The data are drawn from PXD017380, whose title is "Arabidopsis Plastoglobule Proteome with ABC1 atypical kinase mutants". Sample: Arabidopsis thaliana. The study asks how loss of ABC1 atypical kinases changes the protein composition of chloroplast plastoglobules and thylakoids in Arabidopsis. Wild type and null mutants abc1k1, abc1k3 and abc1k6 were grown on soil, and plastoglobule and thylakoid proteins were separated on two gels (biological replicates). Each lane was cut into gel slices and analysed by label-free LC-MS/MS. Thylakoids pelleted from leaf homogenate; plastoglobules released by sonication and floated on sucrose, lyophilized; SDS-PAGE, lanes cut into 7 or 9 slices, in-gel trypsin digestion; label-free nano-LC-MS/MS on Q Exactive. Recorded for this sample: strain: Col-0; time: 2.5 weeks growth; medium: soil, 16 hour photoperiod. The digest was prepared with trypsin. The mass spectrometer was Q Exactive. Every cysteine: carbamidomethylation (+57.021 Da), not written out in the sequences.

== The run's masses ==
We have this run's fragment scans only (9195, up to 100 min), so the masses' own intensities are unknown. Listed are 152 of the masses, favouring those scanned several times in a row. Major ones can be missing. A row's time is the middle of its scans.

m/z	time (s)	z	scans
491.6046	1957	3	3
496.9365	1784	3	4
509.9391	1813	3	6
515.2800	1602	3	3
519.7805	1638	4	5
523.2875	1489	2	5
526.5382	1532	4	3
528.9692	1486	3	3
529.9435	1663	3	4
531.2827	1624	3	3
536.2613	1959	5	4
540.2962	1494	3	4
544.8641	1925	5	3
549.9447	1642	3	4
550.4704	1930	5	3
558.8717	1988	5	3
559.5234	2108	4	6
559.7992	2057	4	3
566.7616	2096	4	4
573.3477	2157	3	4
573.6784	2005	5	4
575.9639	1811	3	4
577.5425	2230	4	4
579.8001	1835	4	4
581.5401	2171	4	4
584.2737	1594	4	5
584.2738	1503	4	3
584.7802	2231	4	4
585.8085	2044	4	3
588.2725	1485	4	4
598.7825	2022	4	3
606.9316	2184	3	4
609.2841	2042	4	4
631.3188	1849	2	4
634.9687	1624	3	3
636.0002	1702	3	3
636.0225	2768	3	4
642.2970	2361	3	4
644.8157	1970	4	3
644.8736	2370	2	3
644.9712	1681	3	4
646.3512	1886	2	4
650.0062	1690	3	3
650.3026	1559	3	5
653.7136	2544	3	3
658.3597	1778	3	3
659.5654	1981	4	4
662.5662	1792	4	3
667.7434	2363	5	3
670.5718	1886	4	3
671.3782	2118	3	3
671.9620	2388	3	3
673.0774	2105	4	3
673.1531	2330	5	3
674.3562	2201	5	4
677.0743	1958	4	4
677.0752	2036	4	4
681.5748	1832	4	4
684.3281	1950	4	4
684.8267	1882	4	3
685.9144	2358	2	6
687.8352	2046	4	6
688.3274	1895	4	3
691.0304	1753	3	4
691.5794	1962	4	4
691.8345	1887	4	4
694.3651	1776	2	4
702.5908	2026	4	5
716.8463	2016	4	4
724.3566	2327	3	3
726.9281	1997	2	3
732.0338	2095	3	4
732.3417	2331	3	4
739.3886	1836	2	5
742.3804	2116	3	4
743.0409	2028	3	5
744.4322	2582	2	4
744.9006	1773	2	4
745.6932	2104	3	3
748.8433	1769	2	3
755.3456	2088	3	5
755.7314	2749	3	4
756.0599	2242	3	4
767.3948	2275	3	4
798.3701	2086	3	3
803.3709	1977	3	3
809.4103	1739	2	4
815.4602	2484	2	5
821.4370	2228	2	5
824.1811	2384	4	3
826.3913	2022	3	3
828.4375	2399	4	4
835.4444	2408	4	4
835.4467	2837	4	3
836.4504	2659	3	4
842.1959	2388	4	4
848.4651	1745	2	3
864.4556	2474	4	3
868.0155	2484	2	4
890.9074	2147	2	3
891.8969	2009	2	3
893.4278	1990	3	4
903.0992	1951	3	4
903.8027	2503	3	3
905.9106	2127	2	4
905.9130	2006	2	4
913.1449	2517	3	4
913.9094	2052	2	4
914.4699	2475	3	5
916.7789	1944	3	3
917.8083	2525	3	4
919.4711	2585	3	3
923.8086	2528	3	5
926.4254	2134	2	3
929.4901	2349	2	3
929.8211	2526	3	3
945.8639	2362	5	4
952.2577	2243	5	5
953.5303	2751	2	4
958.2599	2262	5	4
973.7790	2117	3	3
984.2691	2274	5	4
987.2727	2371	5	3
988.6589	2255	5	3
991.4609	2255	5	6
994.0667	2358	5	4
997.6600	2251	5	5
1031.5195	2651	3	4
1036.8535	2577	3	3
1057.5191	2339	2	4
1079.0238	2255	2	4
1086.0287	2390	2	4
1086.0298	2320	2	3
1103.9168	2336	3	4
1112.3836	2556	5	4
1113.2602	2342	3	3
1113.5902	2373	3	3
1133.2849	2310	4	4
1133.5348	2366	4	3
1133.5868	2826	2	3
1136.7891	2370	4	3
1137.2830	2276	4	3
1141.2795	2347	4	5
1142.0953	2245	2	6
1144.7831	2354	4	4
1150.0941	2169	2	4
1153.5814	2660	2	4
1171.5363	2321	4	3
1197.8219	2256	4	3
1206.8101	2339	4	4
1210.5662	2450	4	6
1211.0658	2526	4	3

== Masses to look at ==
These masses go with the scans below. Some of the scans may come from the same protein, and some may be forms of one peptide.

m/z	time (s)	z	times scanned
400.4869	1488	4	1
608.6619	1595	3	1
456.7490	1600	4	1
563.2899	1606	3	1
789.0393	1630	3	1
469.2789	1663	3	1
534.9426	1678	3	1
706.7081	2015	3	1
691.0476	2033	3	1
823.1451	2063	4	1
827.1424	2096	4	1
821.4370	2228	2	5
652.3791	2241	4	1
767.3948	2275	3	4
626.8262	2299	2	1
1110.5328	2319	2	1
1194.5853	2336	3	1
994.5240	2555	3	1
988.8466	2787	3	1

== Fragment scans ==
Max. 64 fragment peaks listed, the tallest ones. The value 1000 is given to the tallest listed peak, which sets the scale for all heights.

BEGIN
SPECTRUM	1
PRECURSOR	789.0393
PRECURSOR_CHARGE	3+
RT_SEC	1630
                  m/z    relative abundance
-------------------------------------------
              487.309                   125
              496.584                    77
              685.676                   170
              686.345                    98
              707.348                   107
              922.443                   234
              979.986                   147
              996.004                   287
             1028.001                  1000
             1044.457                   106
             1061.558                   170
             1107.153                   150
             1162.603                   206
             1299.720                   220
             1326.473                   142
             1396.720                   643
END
Explained peaks: y17++ at 922.443, y19-CH4SO++ at 996.004, y19++ at 1028.001, y10 at 1061.558, y11 at 1162.603, y13 at 1396.720
Best candidate: YM[+15.9949]PNQAM[+15.9949]TPHTSGTTIDAQLR
Match probability: 90%
Alternatives: none
From: Formate dehydrogenase, chloroplastic/mitochondrial (FDH1, Q9S7E4)

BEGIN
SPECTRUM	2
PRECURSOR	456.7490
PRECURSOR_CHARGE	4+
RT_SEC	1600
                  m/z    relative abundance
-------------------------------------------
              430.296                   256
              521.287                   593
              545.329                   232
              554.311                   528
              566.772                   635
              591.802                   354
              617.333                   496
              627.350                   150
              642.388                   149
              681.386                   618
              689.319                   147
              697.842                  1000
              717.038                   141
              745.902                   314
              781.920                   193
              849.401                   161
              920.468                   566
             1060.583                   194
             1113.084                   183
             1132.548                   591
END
Explained peaks: y4 at 430.296, y14+++ at 521.287, y5 at 545.329, y15+++ at 554.311, b10++ at 591.802, y11++ at 617.333, y6 at 642.388, y12++ at 681.386, b12-NH3++ at 689.319, b12++ at 697.842, y13++ at 745.902
Best candidate: YVAEKYRSQGPDLLGK
Match probability: 99%
Alternatives: none
From: Glutathione S-transferase F9 (GSTF9, O80852)

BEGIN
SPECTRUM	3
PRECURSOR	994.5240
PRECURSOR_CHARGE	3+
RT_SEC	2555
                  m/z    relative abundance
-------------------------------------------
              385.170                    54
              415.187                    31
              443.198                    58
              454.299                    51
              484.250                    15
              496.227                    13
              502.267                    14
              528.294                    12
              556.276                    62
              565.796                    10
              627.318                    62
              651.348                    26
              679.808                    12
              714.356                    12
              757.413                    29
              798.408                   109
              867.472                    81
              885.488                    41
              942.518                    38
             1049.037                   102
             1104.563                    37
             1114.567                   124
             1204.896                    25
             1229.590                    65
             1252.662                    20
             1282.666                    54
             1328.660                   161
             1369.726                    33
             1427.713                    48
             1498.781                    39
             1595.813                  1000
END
Explained peaks: b4-NH3 at 443.198, int. PFGTV at 502.267, b5-NH3 at 556.276, b6-NH3 at 627.318, y5 at 651.348, y12++ at 714.356, b7 at 757.413, y14++ at 798.408, b8-H2O at 867.472, b8 at 885.488, y7 at 942.518, y19++ at 1049.037, y20-NH3++ at 1104.563, y9 at 1114.567, y10 at 1229.590, y23-H2O++ at 1252.662, y11 at 1328.660, b13-NH3 at 1369.726, y12 at 1427.713, y13 at 1498.781, y14 at 1595.813
Best candidate: QPAYLALQPFGTVPAVVDGDYKIFESR
Match probability: 90%
Alternatives: none
From: Glutathione S-transferase F9 (GSTF9, O80852)

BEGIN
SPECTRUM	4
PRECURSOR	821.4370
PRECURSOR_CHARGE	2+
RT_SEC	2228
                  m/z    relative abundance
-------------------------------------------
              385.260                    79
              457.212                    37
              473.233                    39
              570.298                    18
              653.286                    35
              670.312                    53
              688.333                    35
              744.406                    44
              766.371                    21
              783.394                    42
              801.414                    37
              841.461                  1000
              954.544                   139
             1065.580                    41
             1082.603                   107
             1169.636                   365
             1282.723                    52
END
Explained peaks: y3 at 385.260, int. PPFD at 457.212, b5 at 473.233, int. PPFDI at 570.298, b7-H2O at 670.312, b7 at 688.333, y6 at 744.406, b8 at 801.414, y7 at 841.461, y8 at 954.544, y9-NH3 at 1065.580, y9 at 1082.603, y10 at 1169.636, y11 at 1282.723
Best candidate: TSGNLSQIPPFDIPR
Match probability: 99%
Alternatives: none
From: Plastid-lipid-associated protein 6, chloroplastic (PAP6, Q9LW57)

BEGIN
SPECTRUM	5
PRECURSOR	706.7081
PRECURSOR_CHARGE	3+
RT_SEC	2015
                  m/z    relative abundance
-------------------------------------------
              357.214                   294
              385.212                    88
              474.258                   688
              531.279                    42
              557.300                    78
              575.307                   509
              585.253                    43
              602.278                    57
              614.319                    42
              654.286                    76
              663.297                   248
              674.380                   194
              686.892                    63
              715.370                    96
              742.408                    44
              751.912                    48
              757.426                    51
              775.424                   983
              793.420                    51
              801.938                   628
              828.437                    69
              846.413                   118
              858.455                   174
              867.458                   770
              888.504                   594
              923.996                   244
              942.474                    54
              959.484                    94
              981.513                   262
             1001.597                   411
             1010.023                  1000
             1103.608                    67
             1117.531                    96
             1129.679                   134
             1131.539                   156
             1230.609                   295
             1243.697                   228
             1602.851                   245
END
Explained peaks: a4 at 357.214, b4 at 385.212, y4 at 474.258, y5-H2O at 557.300, y5 at 575.307, y6 at 674.380, y12++ at 686.892, y13-H2O++ at 742.408, y7 at 775.424, y14-NH3++ at 793.420, y14++ at 801.938, y15-H2O++ at 858.455, y15++ at 867.458, y8 at 888.504, y16++ at 923.996, y17++ at 981.513, y9 at 1001.597, y18++ at 1010.023, b10 at 1117.531, y10 at 1129.679, b11 at 1230.609, y14 at 1602.851
Best candidate: VGDIMTEENKLITVTPETK
Match probability: 99%
Alternatives: none
From: CBS domain-containing protein CBSX3, mitochondrial (CBSX3, Q9LEV3)

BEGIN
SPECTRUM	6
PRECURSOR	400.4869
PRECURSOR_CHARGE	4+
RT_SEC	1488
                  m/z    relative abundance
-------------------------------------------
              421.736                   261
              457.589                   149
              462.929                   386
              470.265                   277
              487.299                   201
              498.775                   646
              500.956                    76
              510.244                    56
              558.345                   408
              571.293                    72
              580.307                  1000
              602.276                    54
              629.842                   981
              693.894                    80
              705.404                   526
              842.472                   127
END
Explained peaks: y7++ at 421.736, y12+++ at 462.929, y8++ at 470.265, y4 at 487.299, y9++ at 498.775, y5 at 558.345, y10-H2O++ at 571.293, y10++ at 580.307, y11++ at 629.842, y12++ at 693.894, y6 at 705.404, y7 at 842.472
Best candidate: VLKVYGPHFASPKR
Match probability: 99%
Alternatives: none
From: Glutathione S-transferase F9 (GSTF9, O80852)

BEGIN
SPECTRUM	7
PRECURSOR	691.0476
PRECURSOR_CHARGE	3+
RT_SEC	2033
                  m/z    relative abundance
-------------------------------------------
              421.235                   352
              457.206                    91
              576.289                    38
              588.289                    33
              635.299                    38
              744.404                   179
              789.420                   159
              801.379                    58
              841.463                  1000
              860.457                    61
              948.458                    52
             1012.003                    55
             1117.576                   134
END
Against scan 4, the neutral mass is about 429.26 Da heavier. Recurring here: that scan's y6 and y7. Moved by the same mass: that scan's b7 to 1117.576 (b11 here).
Explained peaks: y7++ at 421.235, y6 at 744.404, b8 at 789.420, y7 at 841.463, b11 at 1117.576
Best candidate: TTVKTSGNLSQIPPFDIPR
Match probability: 60%
Alternatives: none
From: Plastid-lipid-associated protein 6, chloroplastic (PAP6, Q9LW57), if the peptide is right

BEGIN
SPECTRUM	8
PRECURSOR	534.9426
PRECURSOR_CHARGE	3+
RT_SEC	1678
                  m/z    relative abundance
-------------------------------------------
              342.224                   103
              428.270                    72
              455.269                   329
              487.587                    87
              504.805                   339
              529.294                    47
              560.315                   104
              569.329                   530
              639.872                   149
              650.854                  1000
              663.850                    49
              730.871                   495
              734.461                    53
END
Explained peaks: y6++ at 342.224, y4 at 428.270, y8++ at 455.269, y12+++ at 487.587, y9++ at 504.805, y10-H2O++ at 560.315, y10++ at 569.329, y11++ at 650.854, y12++ at 730.871
Best candidate: AACYEVPEVRPGVR
Match probability: 90%
Alternatives: none
From: Appr-1-p processing enzyme family protein (At2g40600, Q8H114)

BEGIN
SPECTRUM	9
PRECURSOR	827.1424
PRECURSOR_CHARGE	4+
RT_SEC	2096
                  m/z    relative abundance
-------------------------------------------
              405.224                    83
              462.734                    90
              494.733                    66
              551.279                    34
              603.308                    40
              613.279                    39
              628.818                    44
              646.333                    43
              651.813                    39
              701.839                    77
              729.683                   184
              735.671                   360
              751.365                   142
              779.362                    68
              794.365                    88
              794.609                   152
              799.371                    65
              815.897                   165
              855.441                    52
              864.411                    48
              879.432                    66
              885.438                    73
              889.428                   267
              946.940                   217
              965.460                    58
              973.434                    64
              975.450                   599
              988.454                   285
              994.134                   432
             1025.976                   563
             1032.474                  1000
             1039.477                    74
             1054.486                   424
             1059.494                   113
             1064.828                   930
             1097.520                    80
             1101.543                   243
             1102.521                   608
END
Explained peaks: y6++ at 405.224, y7++ at 462.734, b10++ at 551.279, y11++ at 701.839, y19+++ at 735.671, y12++ at 751.365, y13++ at 815.897, y14++ at 889.428, y15++ at 946.940, y16++ at 975.450, y26+++ at 994.134, y17++ at 1025.976, y27+++ at 1032.474, y8 at 1039.477, y18++ at 1054.486, y28+++ at 1064.828, b10 at 1101.543, precursor+++ at 1102.521
Best candidate: LPDSFRPSSNPGTGDFEVTYVDDTM[+31.9898]RITR
Match probability: 80%
Alternatives: none
From: Plastid-lipid-associated protein 6, chloroplastic (PAP6, Q9LW57), if the peptide is right

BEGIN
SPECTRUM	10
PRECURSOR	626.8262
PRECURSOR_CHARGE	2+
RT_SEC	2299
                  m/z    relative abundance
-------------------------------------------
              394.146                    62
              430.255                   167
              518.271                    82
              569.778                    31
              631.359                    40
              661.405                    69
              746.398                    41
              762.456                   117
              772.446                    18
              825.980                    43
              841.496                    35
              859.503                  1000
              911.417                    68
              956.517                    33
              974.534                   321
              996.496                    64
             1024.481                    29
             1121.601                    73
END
Explained peaks: b3 at 394.146, y7++ at 430.255, int. PTYR at 518.271, int. PTYRI at 631.359, y5 at 661.405, y6 at 762.456, y7-H2O at 841.496, y7 at 859.503, b7 at 911.417, y8-H2O at 956.517, y8 at 974.534, a8 at 996.496, b8 at 1024.481, y9 at 1121.601
Best candidate: MFDPTYRIPL
Match probability: 99%
Alternatives: none
From: Probable plastid-lipid-associated protein 4, chloroplastic (PAP4, Q9LU85) (or a close relative)

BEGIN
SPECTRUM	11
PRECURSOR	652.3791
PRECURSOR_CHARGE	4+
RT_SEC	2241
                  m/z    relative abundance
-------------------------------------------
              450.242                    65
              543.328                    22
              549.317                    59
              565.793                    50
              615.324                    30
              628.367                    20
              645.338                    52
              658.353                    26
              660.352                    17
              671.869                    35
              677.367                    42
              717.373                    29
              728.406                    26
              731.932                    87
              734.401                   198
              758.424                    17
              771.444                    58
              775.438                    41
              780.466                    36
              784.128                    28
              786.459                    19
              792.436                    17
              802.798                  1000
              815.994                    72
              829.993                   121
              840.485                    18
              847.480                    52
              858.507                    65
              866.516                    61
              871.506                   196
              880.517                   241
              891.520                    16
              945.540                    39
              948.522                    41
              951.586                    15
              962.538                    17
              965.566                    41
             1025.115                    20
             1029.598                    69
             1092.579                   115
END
Explained peaks: y3 at 450.242, y4 at 549.317, y5-NH3 at 660.352, y5 at 677.367, y6-NH3 at 717.373, b15++ at 731.932, y6 at 734.401, b16-H2O++ at 771.444, b16++ at 780.466, y23+++ at 802.798, b17++ at 829.993, y24+++ at 840.485, y7 at 847.480, b18-H2O++ at 871.506, b18++ at 880.517, y16++ at 891.520, y8 at 948.522, b20++ at 965.566, y19++ at 1025.115, b21++ at 1029.598
Best candidate: SLGGSRPGLPTGRLIPVTLGQVFQR
Match probability: 99%
Alternatives: none
From: Plastid-lipid-associated protein 6, chloroplastic (PAP6, Q9LW57)

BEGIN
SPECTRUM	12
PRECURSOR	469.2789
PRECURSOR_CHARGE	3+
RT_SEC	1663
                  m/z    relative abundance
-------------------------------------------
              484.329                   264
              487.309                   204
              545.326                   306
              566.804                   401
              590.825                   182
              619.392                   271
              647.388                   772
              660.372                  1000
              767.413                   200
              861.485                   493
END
Explained peaks: b4 at 484.329, a5 at 619.392, b5 at 647.388, y5 at 660.372, b7 at 861.485
Best candidate: LRITYVDEKLR
Match probability: 90%
Alternatives: none
From: Probable plastid-lipid-associated protein 8, chloroplastic (PAP8, Q941D3)

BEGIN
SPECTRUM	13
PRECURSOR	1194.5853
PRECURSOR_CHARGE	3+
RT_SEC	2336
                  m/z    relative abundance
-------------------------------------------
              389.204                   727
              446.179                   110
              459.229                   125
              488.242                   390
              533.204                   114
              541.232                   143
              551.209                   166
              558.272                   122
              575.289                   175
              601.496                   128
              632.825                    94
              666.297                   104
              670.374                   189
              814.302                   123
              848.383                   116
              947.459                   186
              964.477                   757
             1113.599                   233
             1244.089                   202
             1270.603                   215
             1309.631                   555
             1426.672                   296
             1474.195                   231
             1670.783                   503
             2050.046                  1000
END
Explained peaks: nothing assigned
Best candidate: unidentified

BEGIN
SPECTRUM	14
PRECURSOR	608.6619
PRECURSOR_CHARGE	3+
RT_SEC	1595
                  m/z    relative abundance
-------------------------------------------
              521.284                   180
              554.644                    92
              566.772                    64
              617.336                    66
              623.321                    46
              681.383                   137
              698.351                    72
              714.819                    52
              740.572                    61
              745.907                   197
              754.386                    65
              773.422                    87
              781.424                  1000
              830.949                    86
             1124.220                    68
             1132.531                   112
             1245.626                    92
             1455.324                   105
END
Same neutral mass as scan 2, in a different charge state and at about the same time. Recurring here: that scan's y11++, y12++, y13++ and y14+++.
Explained peaks: y14+++ at 521.284, y11++ at 617.336, y12++ at 681.383, y13++ at 745.907, b6 at 754.386, y14++ at 781.424
Best candidate: YVAEKYRSQGPDLLGK
Match probability: 90%
Alternatives: none
From: Glutathione S-transferase F9 (GSTF9, O80852)

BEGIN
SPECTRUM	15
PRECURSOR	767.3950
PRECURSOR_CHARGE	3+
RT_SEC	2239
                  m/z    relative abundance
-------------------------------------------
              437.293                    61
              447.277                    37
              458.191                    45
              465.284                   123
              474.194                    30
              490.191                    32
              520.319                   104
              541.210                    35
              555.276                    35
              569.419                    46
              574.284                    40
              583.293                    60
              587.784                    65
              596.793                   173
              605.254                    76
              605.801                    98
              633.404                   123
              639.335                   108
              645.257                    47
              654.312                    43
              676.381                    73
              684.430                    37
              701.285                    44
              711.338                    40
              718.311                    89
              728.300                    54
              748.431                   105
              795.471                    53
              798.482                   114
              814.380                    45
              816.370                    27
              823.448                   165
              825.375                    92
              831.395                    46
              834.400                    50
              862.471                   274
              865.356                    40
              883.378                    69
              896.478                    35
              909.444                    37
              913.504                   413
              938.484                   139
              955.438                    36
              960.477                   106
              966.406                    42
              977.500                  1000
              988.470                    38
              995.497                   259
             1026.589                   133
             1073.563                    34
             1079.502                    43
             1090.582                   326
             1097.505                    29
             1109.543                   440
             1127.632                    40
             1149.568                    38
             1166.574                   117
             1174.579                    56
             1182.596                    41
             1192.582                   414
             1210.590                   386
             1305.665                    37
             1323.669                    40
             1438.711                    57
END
Explained peaks: nothing assigned
Best candidate: no peptide assigned
A peptide near this m/z would explain some peaks: IITHPNFNGNTLDNDIM[+15.9949]LIK (3+), giving b4 at 465.284, y4 at 520.319, y5 at 633.404, b6 at 676.381, y6 at 748.431, b7 at 823.448, y7 at 862.471, y8 at 977.500, y9 at 1090.582, y11 at 1305.665

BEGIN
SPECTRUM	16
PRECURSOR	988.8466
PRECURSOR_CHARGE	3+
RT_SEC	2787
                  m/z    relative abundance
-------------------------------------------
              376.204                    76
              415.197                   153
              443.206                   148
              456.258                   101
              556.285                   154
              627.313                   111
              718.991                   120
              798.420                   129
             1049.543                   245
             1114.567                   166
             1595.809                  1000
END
Relative to scan 3, this peptide measures about 17.03 Da lighter. The peaks in common include that scan's y9, y14 and y14++.
Explained peaks: b4 at 443.206, b5 at 556.285, b6 at 627.313, y14++ at 798.420, y9 at 1114.567, y14 at 1595.809
Best candidate: [-17.0265]-QPAYLALQPFGTVPAVVDGDYKIFESR
Match probability: 60%
Alternatives: none
From: Glutathione S-transferase F9 (GSTF9, O80852), if the peptide is right

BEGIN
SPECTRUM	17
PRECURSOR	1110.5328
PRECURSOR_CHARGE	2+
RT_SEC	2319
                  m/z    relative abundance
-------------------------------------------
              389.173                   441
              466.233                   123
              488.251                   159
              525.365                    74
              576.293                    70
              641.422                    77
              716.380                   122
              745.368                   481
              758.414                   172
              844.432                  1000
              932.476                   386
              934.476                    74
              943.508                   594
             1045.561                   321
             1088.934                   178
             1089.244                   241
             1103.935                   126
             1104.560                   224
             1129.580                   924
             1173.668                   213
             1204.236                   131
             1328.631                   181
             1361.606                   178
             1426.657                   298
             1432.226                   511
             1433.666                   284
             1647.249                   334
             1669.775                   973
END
Explained peaks: nothing assigned
Best candidate: unassigned

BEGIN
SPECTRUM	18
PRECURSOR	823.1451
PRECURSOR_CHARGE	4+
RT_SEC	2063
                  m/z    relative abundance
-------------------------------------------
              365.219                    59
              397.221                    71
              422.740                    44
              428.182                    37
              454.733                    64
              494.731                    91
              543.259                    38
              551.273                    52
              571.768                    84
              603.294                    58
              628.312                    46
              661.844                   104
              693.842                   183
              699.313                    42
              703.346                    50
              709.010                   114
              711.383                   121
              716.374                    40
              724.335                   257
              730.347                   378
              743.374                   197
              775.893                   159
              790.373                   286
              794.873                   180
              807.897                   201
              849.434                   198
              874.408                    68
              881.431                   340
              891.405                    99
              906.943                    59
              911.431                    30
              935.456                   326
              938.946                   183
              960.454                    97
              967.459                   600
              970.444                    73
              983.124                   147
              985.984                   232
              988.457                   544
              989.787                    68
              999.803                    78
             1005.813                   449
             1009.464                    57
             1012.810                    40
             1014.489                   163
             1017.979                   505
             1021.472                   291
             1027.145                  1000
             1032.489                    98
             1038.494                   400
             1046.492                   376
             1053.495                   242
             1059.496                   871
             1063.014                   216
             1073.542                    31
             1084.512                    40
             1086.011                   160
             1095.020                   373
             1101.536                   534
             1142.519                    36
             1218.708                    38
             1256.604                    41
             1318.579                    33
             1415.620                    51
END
Explained peaks: y6++ at 397.221, y7-CH4SO++ at 422.740, int. PGTGD at 428.182, y7++ at 454.733, b10++ at 551.273, int. PDSFR at 603.294, b12++ at 628.312, y11-CH4SO++ at 661.844, y11++ at 693.842, b6 at 716.374, y19+++ at 730.347, y12++ at 743.374, y13-CH4SO++ at 775.893, y28++++ at 794.873, y13++ at 807.897, y14-CH4SO++ at 849.434, y14++ at 881.431, y15-CH4SO++ at 906.943, y16-CH4SO++ at 935.456, y15++ at 938.946, y16++ at 967.459, y17-CH4SO++ at 985.984, y17-NH3++ at 1009.464, y18-CH4SO++ at 1014.489, y17++ at 1017.979, y27+++ at 1027.145, y18++ at 1046.492, y28+++ at 1059.496, y19-CH4SO++ at 1063.014, a10 at 1073.542, b20++ at 1084.512, y19-H2O++ at 1086.011, y19++ at 1095.020, b10 at 1101.536
Best candidate: LPDSFRPSSNPGTGDFEVTYVDDTM[+15.9949]RITR
Match probability: 99%
Alternatives: none
From: Plastid-lipid-associated protein 6, chloroplastic (PAP6, Q9LW57)

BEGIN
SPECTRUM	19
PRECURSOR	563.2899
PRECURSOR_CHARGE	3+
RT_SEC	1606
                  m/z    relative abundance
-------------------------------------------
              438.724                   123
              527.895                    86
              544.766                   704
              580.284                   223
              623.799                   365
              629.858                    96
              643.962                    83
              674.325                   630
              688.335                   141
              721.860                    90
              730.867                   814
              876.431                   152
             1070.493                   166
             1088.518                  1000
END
Explained peaks: y8++ at 438.724, y10++ at 544.766, y11++ at 580.284, y12++ at 623.799, y13++ at 674.325, y14-H2O++ at 721.860, y14++ at 730.867, y8 at 876.431, y10 at 1088.518
Best candidate: NILTSAPDGNREAAMK
Match probability: 90%
Alternatives: none
From: Alternative NAD(P)H-ubiquinone oxidoreductase C1, chloroplastic/mitochondrial (NDC1, Q8GXR9)

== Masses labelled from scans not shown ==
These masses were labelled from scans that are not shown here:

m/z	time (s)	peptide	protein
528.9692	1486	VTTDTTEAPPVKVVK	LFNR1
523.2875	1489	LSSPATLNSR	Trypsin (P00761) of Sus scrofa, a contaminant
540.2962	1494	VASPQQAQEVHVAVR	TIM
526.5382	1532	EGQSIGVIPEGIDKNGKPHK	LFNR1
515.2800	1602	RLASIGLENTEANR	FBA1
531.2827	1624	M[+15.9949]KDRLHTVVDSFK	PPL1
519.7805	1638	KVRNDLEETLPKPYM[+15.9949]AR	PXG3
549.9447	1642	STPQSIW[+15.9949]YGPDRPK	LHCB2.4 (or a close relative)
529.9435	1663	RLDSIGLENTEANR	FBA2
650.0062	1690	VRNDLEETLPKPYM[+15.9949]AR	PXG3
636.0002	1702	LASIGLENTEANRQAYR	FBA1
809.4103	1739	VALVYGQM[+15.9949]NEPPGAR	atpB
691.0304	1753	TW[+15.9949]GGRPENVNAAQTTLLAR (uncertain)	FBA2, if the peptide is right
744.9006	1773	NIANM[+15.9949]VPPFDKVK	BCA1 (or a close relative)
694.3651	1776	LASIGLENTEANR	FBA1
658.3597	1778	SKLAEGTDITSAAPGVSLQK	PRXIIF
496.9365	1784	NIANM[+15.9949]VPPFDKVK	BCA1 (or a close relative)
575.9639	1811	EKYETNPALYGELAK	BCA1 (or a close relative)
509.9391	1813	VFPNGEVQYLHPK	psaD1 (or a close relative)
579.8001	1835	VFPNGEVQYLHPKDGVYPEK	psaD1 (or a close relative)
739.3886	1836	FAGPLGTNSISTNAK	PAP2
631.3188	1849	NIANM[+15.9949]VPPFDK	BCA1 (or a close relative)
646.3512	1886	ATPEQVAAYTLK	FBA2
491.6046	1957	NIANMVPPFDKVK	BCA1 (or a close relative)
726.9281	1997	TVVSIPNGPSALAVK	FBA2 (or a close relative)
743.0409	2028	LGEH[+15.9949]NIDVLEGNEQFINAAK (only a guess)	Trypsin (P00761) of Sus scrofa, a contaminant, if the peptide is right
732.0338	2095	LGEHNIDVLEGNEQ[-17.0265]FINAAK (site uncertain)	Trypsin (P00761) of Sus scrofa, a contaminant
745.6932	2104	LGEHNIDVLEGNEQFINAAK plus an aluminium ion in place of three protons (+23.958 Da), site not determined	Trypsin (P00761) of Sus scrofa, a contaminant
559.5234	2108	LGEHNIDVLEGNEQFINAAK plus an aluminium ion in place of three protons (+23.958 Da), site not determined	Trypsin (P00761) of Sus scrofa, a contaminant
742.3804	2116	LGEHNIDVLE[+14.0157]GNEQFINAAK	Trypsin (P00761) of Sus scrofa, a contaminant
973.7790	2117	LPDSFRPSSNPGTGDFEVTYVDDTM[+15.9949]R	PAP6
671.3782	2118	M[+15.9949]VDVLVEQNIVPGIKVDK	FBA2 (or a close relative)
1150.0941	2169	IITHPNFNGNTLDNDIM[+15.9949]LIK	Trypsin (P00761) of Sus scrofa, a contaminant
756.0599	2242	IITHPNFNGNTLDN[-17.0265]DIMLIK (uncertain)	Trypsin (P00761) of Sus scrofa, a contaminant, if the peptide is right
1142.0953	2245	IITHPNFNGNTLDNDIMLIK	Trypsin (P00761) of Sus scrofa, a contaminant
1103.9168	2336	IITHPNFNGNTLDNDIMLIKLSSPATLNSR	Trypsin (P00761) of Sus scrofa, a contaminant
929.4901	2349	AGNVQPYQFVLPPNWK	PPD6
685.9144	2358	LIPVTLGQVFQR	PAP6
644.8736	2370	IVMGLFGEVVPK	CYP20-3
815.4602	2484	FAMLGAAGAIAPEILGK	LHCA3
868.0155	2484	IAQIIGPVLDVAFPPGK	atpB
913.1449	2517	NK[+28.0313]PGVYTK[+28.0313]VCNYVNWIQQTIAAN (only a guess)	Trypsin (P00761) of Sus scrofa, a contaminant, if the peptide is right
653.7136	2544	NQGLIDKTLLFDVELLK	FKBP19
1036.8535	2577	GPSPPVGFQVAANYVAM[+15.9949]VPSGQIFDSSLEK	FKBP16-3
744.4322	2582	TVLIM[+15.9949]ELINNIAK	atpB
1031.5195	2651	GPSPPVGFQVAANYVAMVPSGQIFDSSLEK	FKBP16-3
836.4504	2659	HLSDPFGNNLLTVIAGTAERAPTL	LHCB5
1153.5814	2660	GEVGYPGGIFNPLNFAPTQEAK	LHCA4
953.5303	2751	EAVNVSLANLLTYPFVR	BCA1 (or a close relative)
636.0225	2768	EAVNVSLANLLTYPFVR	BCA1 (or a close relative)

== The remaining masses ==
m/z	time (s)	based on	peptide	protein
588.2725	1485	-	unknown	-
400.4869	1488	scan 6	VLKVYGPHFASPKR	GSTF9
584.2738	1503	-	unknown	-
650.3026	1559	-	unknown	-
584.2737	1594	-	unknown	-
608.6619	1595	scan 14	YVAEKYRSQGPDLLGK	GSTF9
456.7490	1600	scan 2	YVAEKYRSQGPDLLGK	GSTF9
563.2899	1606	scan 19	NILTSAPDGNREAAMK	NDC1
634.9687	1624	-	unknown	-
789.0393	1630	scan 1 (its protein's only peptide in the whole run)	YM[+15.9949]PNQAM[+15.9949]TPHTSGTTIDAQLR	FDH1 (rests on one peptide)
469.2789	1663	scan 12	LRITYVDEKLR	PAP8
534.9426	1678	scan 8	AACYEVPEVRPGVR	Appr-1-p processing enzyme family protein (Q8H114)
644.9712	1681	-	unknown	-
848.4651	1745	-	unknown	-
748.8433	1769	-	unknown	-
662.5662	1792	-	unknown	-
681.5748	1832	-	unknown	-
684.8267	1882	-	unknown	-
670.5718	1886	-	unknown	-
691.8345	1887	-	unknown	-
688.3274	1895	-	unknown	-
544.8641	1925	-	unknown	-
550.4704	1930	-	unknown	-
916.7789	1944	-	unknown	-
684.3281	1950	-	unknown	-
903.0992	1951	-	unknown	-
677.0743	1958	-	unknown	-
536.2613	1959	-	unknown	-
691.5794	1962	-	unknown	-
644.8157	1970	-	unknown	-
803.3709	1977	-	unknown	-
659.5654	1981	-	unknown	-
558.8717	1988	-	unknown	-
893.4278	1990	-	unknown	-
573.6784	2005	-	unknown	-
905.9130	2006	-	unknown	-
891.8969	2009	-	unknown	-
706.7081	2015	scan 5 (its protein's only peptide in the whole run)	VGDIMTEENKLITVTPETK	CBSX3 (rests on one peptide)
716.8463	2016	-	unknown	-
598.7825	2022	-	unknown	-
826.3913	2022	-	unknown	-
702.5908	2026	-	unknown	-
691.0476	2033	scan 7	TTVKTSGNLSQIPPFDIPR (uncertain)	PAP6, if the peptide is right
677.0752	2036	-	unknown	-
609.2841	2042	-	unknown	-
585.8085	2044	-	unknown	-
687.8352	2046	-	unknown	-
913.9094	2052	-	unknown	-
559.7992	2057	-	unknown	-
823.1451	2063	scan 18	LPDSFRPSSNPGTGDFEVTYVDDTM[+15.9949]RITR	PAP6
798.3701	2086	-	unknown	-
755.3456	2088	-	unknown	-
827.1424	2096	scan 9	LPDSFRPSSNPGTGDFEVTYVDDTM[+31.9898]RITR (uncertain)	PAP6, if the peptide is right
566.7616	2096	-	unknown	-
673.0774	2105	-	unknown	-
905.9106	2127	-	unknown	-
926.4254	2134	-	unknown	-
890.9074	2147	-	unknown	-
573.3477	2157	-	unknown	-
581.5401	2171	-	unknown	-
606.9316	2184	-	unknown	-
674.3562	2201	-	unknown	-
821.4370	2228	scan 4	TSGNLSQIPPFDIPR	PAP6
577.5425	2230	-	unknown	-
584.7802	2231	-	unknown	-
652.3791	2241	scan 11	SLGGSRPGLPTGRLIPVTLGQVFQR	PAP6
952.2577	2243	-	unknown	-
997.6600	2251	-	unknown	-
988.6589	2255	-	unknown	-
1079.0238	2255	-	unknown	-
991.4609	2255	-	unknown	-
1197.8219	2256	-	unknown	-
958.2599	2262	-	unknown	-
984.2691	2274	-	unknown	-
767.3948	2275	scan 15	unknown	-
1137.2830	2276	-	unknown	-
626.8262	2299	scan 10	MFDPTYRIPL	PAP4 (or a close relative)
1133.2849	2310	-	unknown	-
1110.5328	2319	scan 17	unknown	-
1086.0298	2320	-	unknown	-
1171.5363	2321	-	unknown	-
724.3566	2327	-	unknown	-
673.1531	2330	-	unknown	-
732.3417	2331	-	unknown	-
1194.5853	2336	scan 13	unknown	-
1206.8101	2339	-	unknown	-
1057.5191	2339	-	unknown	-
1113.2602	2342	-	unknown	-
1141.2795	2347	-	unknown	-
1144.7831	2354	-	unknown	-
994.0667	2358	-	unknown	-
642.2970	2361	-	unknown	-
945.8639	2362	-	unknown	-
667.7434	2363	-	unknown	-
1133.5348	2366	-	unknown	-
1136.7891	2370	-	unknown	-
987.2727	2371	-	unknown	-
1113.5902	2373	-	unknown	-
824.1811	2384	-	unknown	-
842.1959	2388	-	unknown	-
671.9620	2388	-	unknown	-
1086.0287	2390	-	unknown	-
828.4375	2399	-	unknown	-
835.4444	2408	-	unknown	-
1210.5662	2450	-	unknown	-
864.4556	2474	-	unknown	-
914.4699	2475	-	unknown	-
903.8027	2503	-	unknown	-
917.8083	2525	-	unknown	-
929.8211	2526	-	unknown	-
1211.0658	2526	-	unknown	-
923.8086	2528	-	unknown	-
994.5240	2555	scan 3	QPAYLALQPFGTVPAVVDGDYKIFESR	GSTF9
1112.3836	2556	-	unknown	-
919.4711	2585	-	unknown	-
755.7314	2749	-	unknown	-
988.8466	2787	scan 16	[-17.0265]-QPAYLALQPFGTVPAVVDGDYKIFESR (uncertain)	GSTF9, if the peptide is right
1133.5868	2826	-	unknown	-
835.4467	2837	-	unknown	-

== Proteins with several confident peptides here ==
- Scans 2, 3, 6 and 14: 3 peptides of Glutathione S-transferase F9 (GSTF9, O80852). These scans cover residues 2-15, 41-67 and 72-87 of its 215 residues. Scan 16 may belong here too.
- Scans 4, 11 and 18: 3 peptides of Plastid-lipid-associated protein 6, chloroplastic (PAP6, Q9LW57). These scans cover residues 151-175 and 229-272 of its 284 residues. Scans 7 and 9 may belong here too.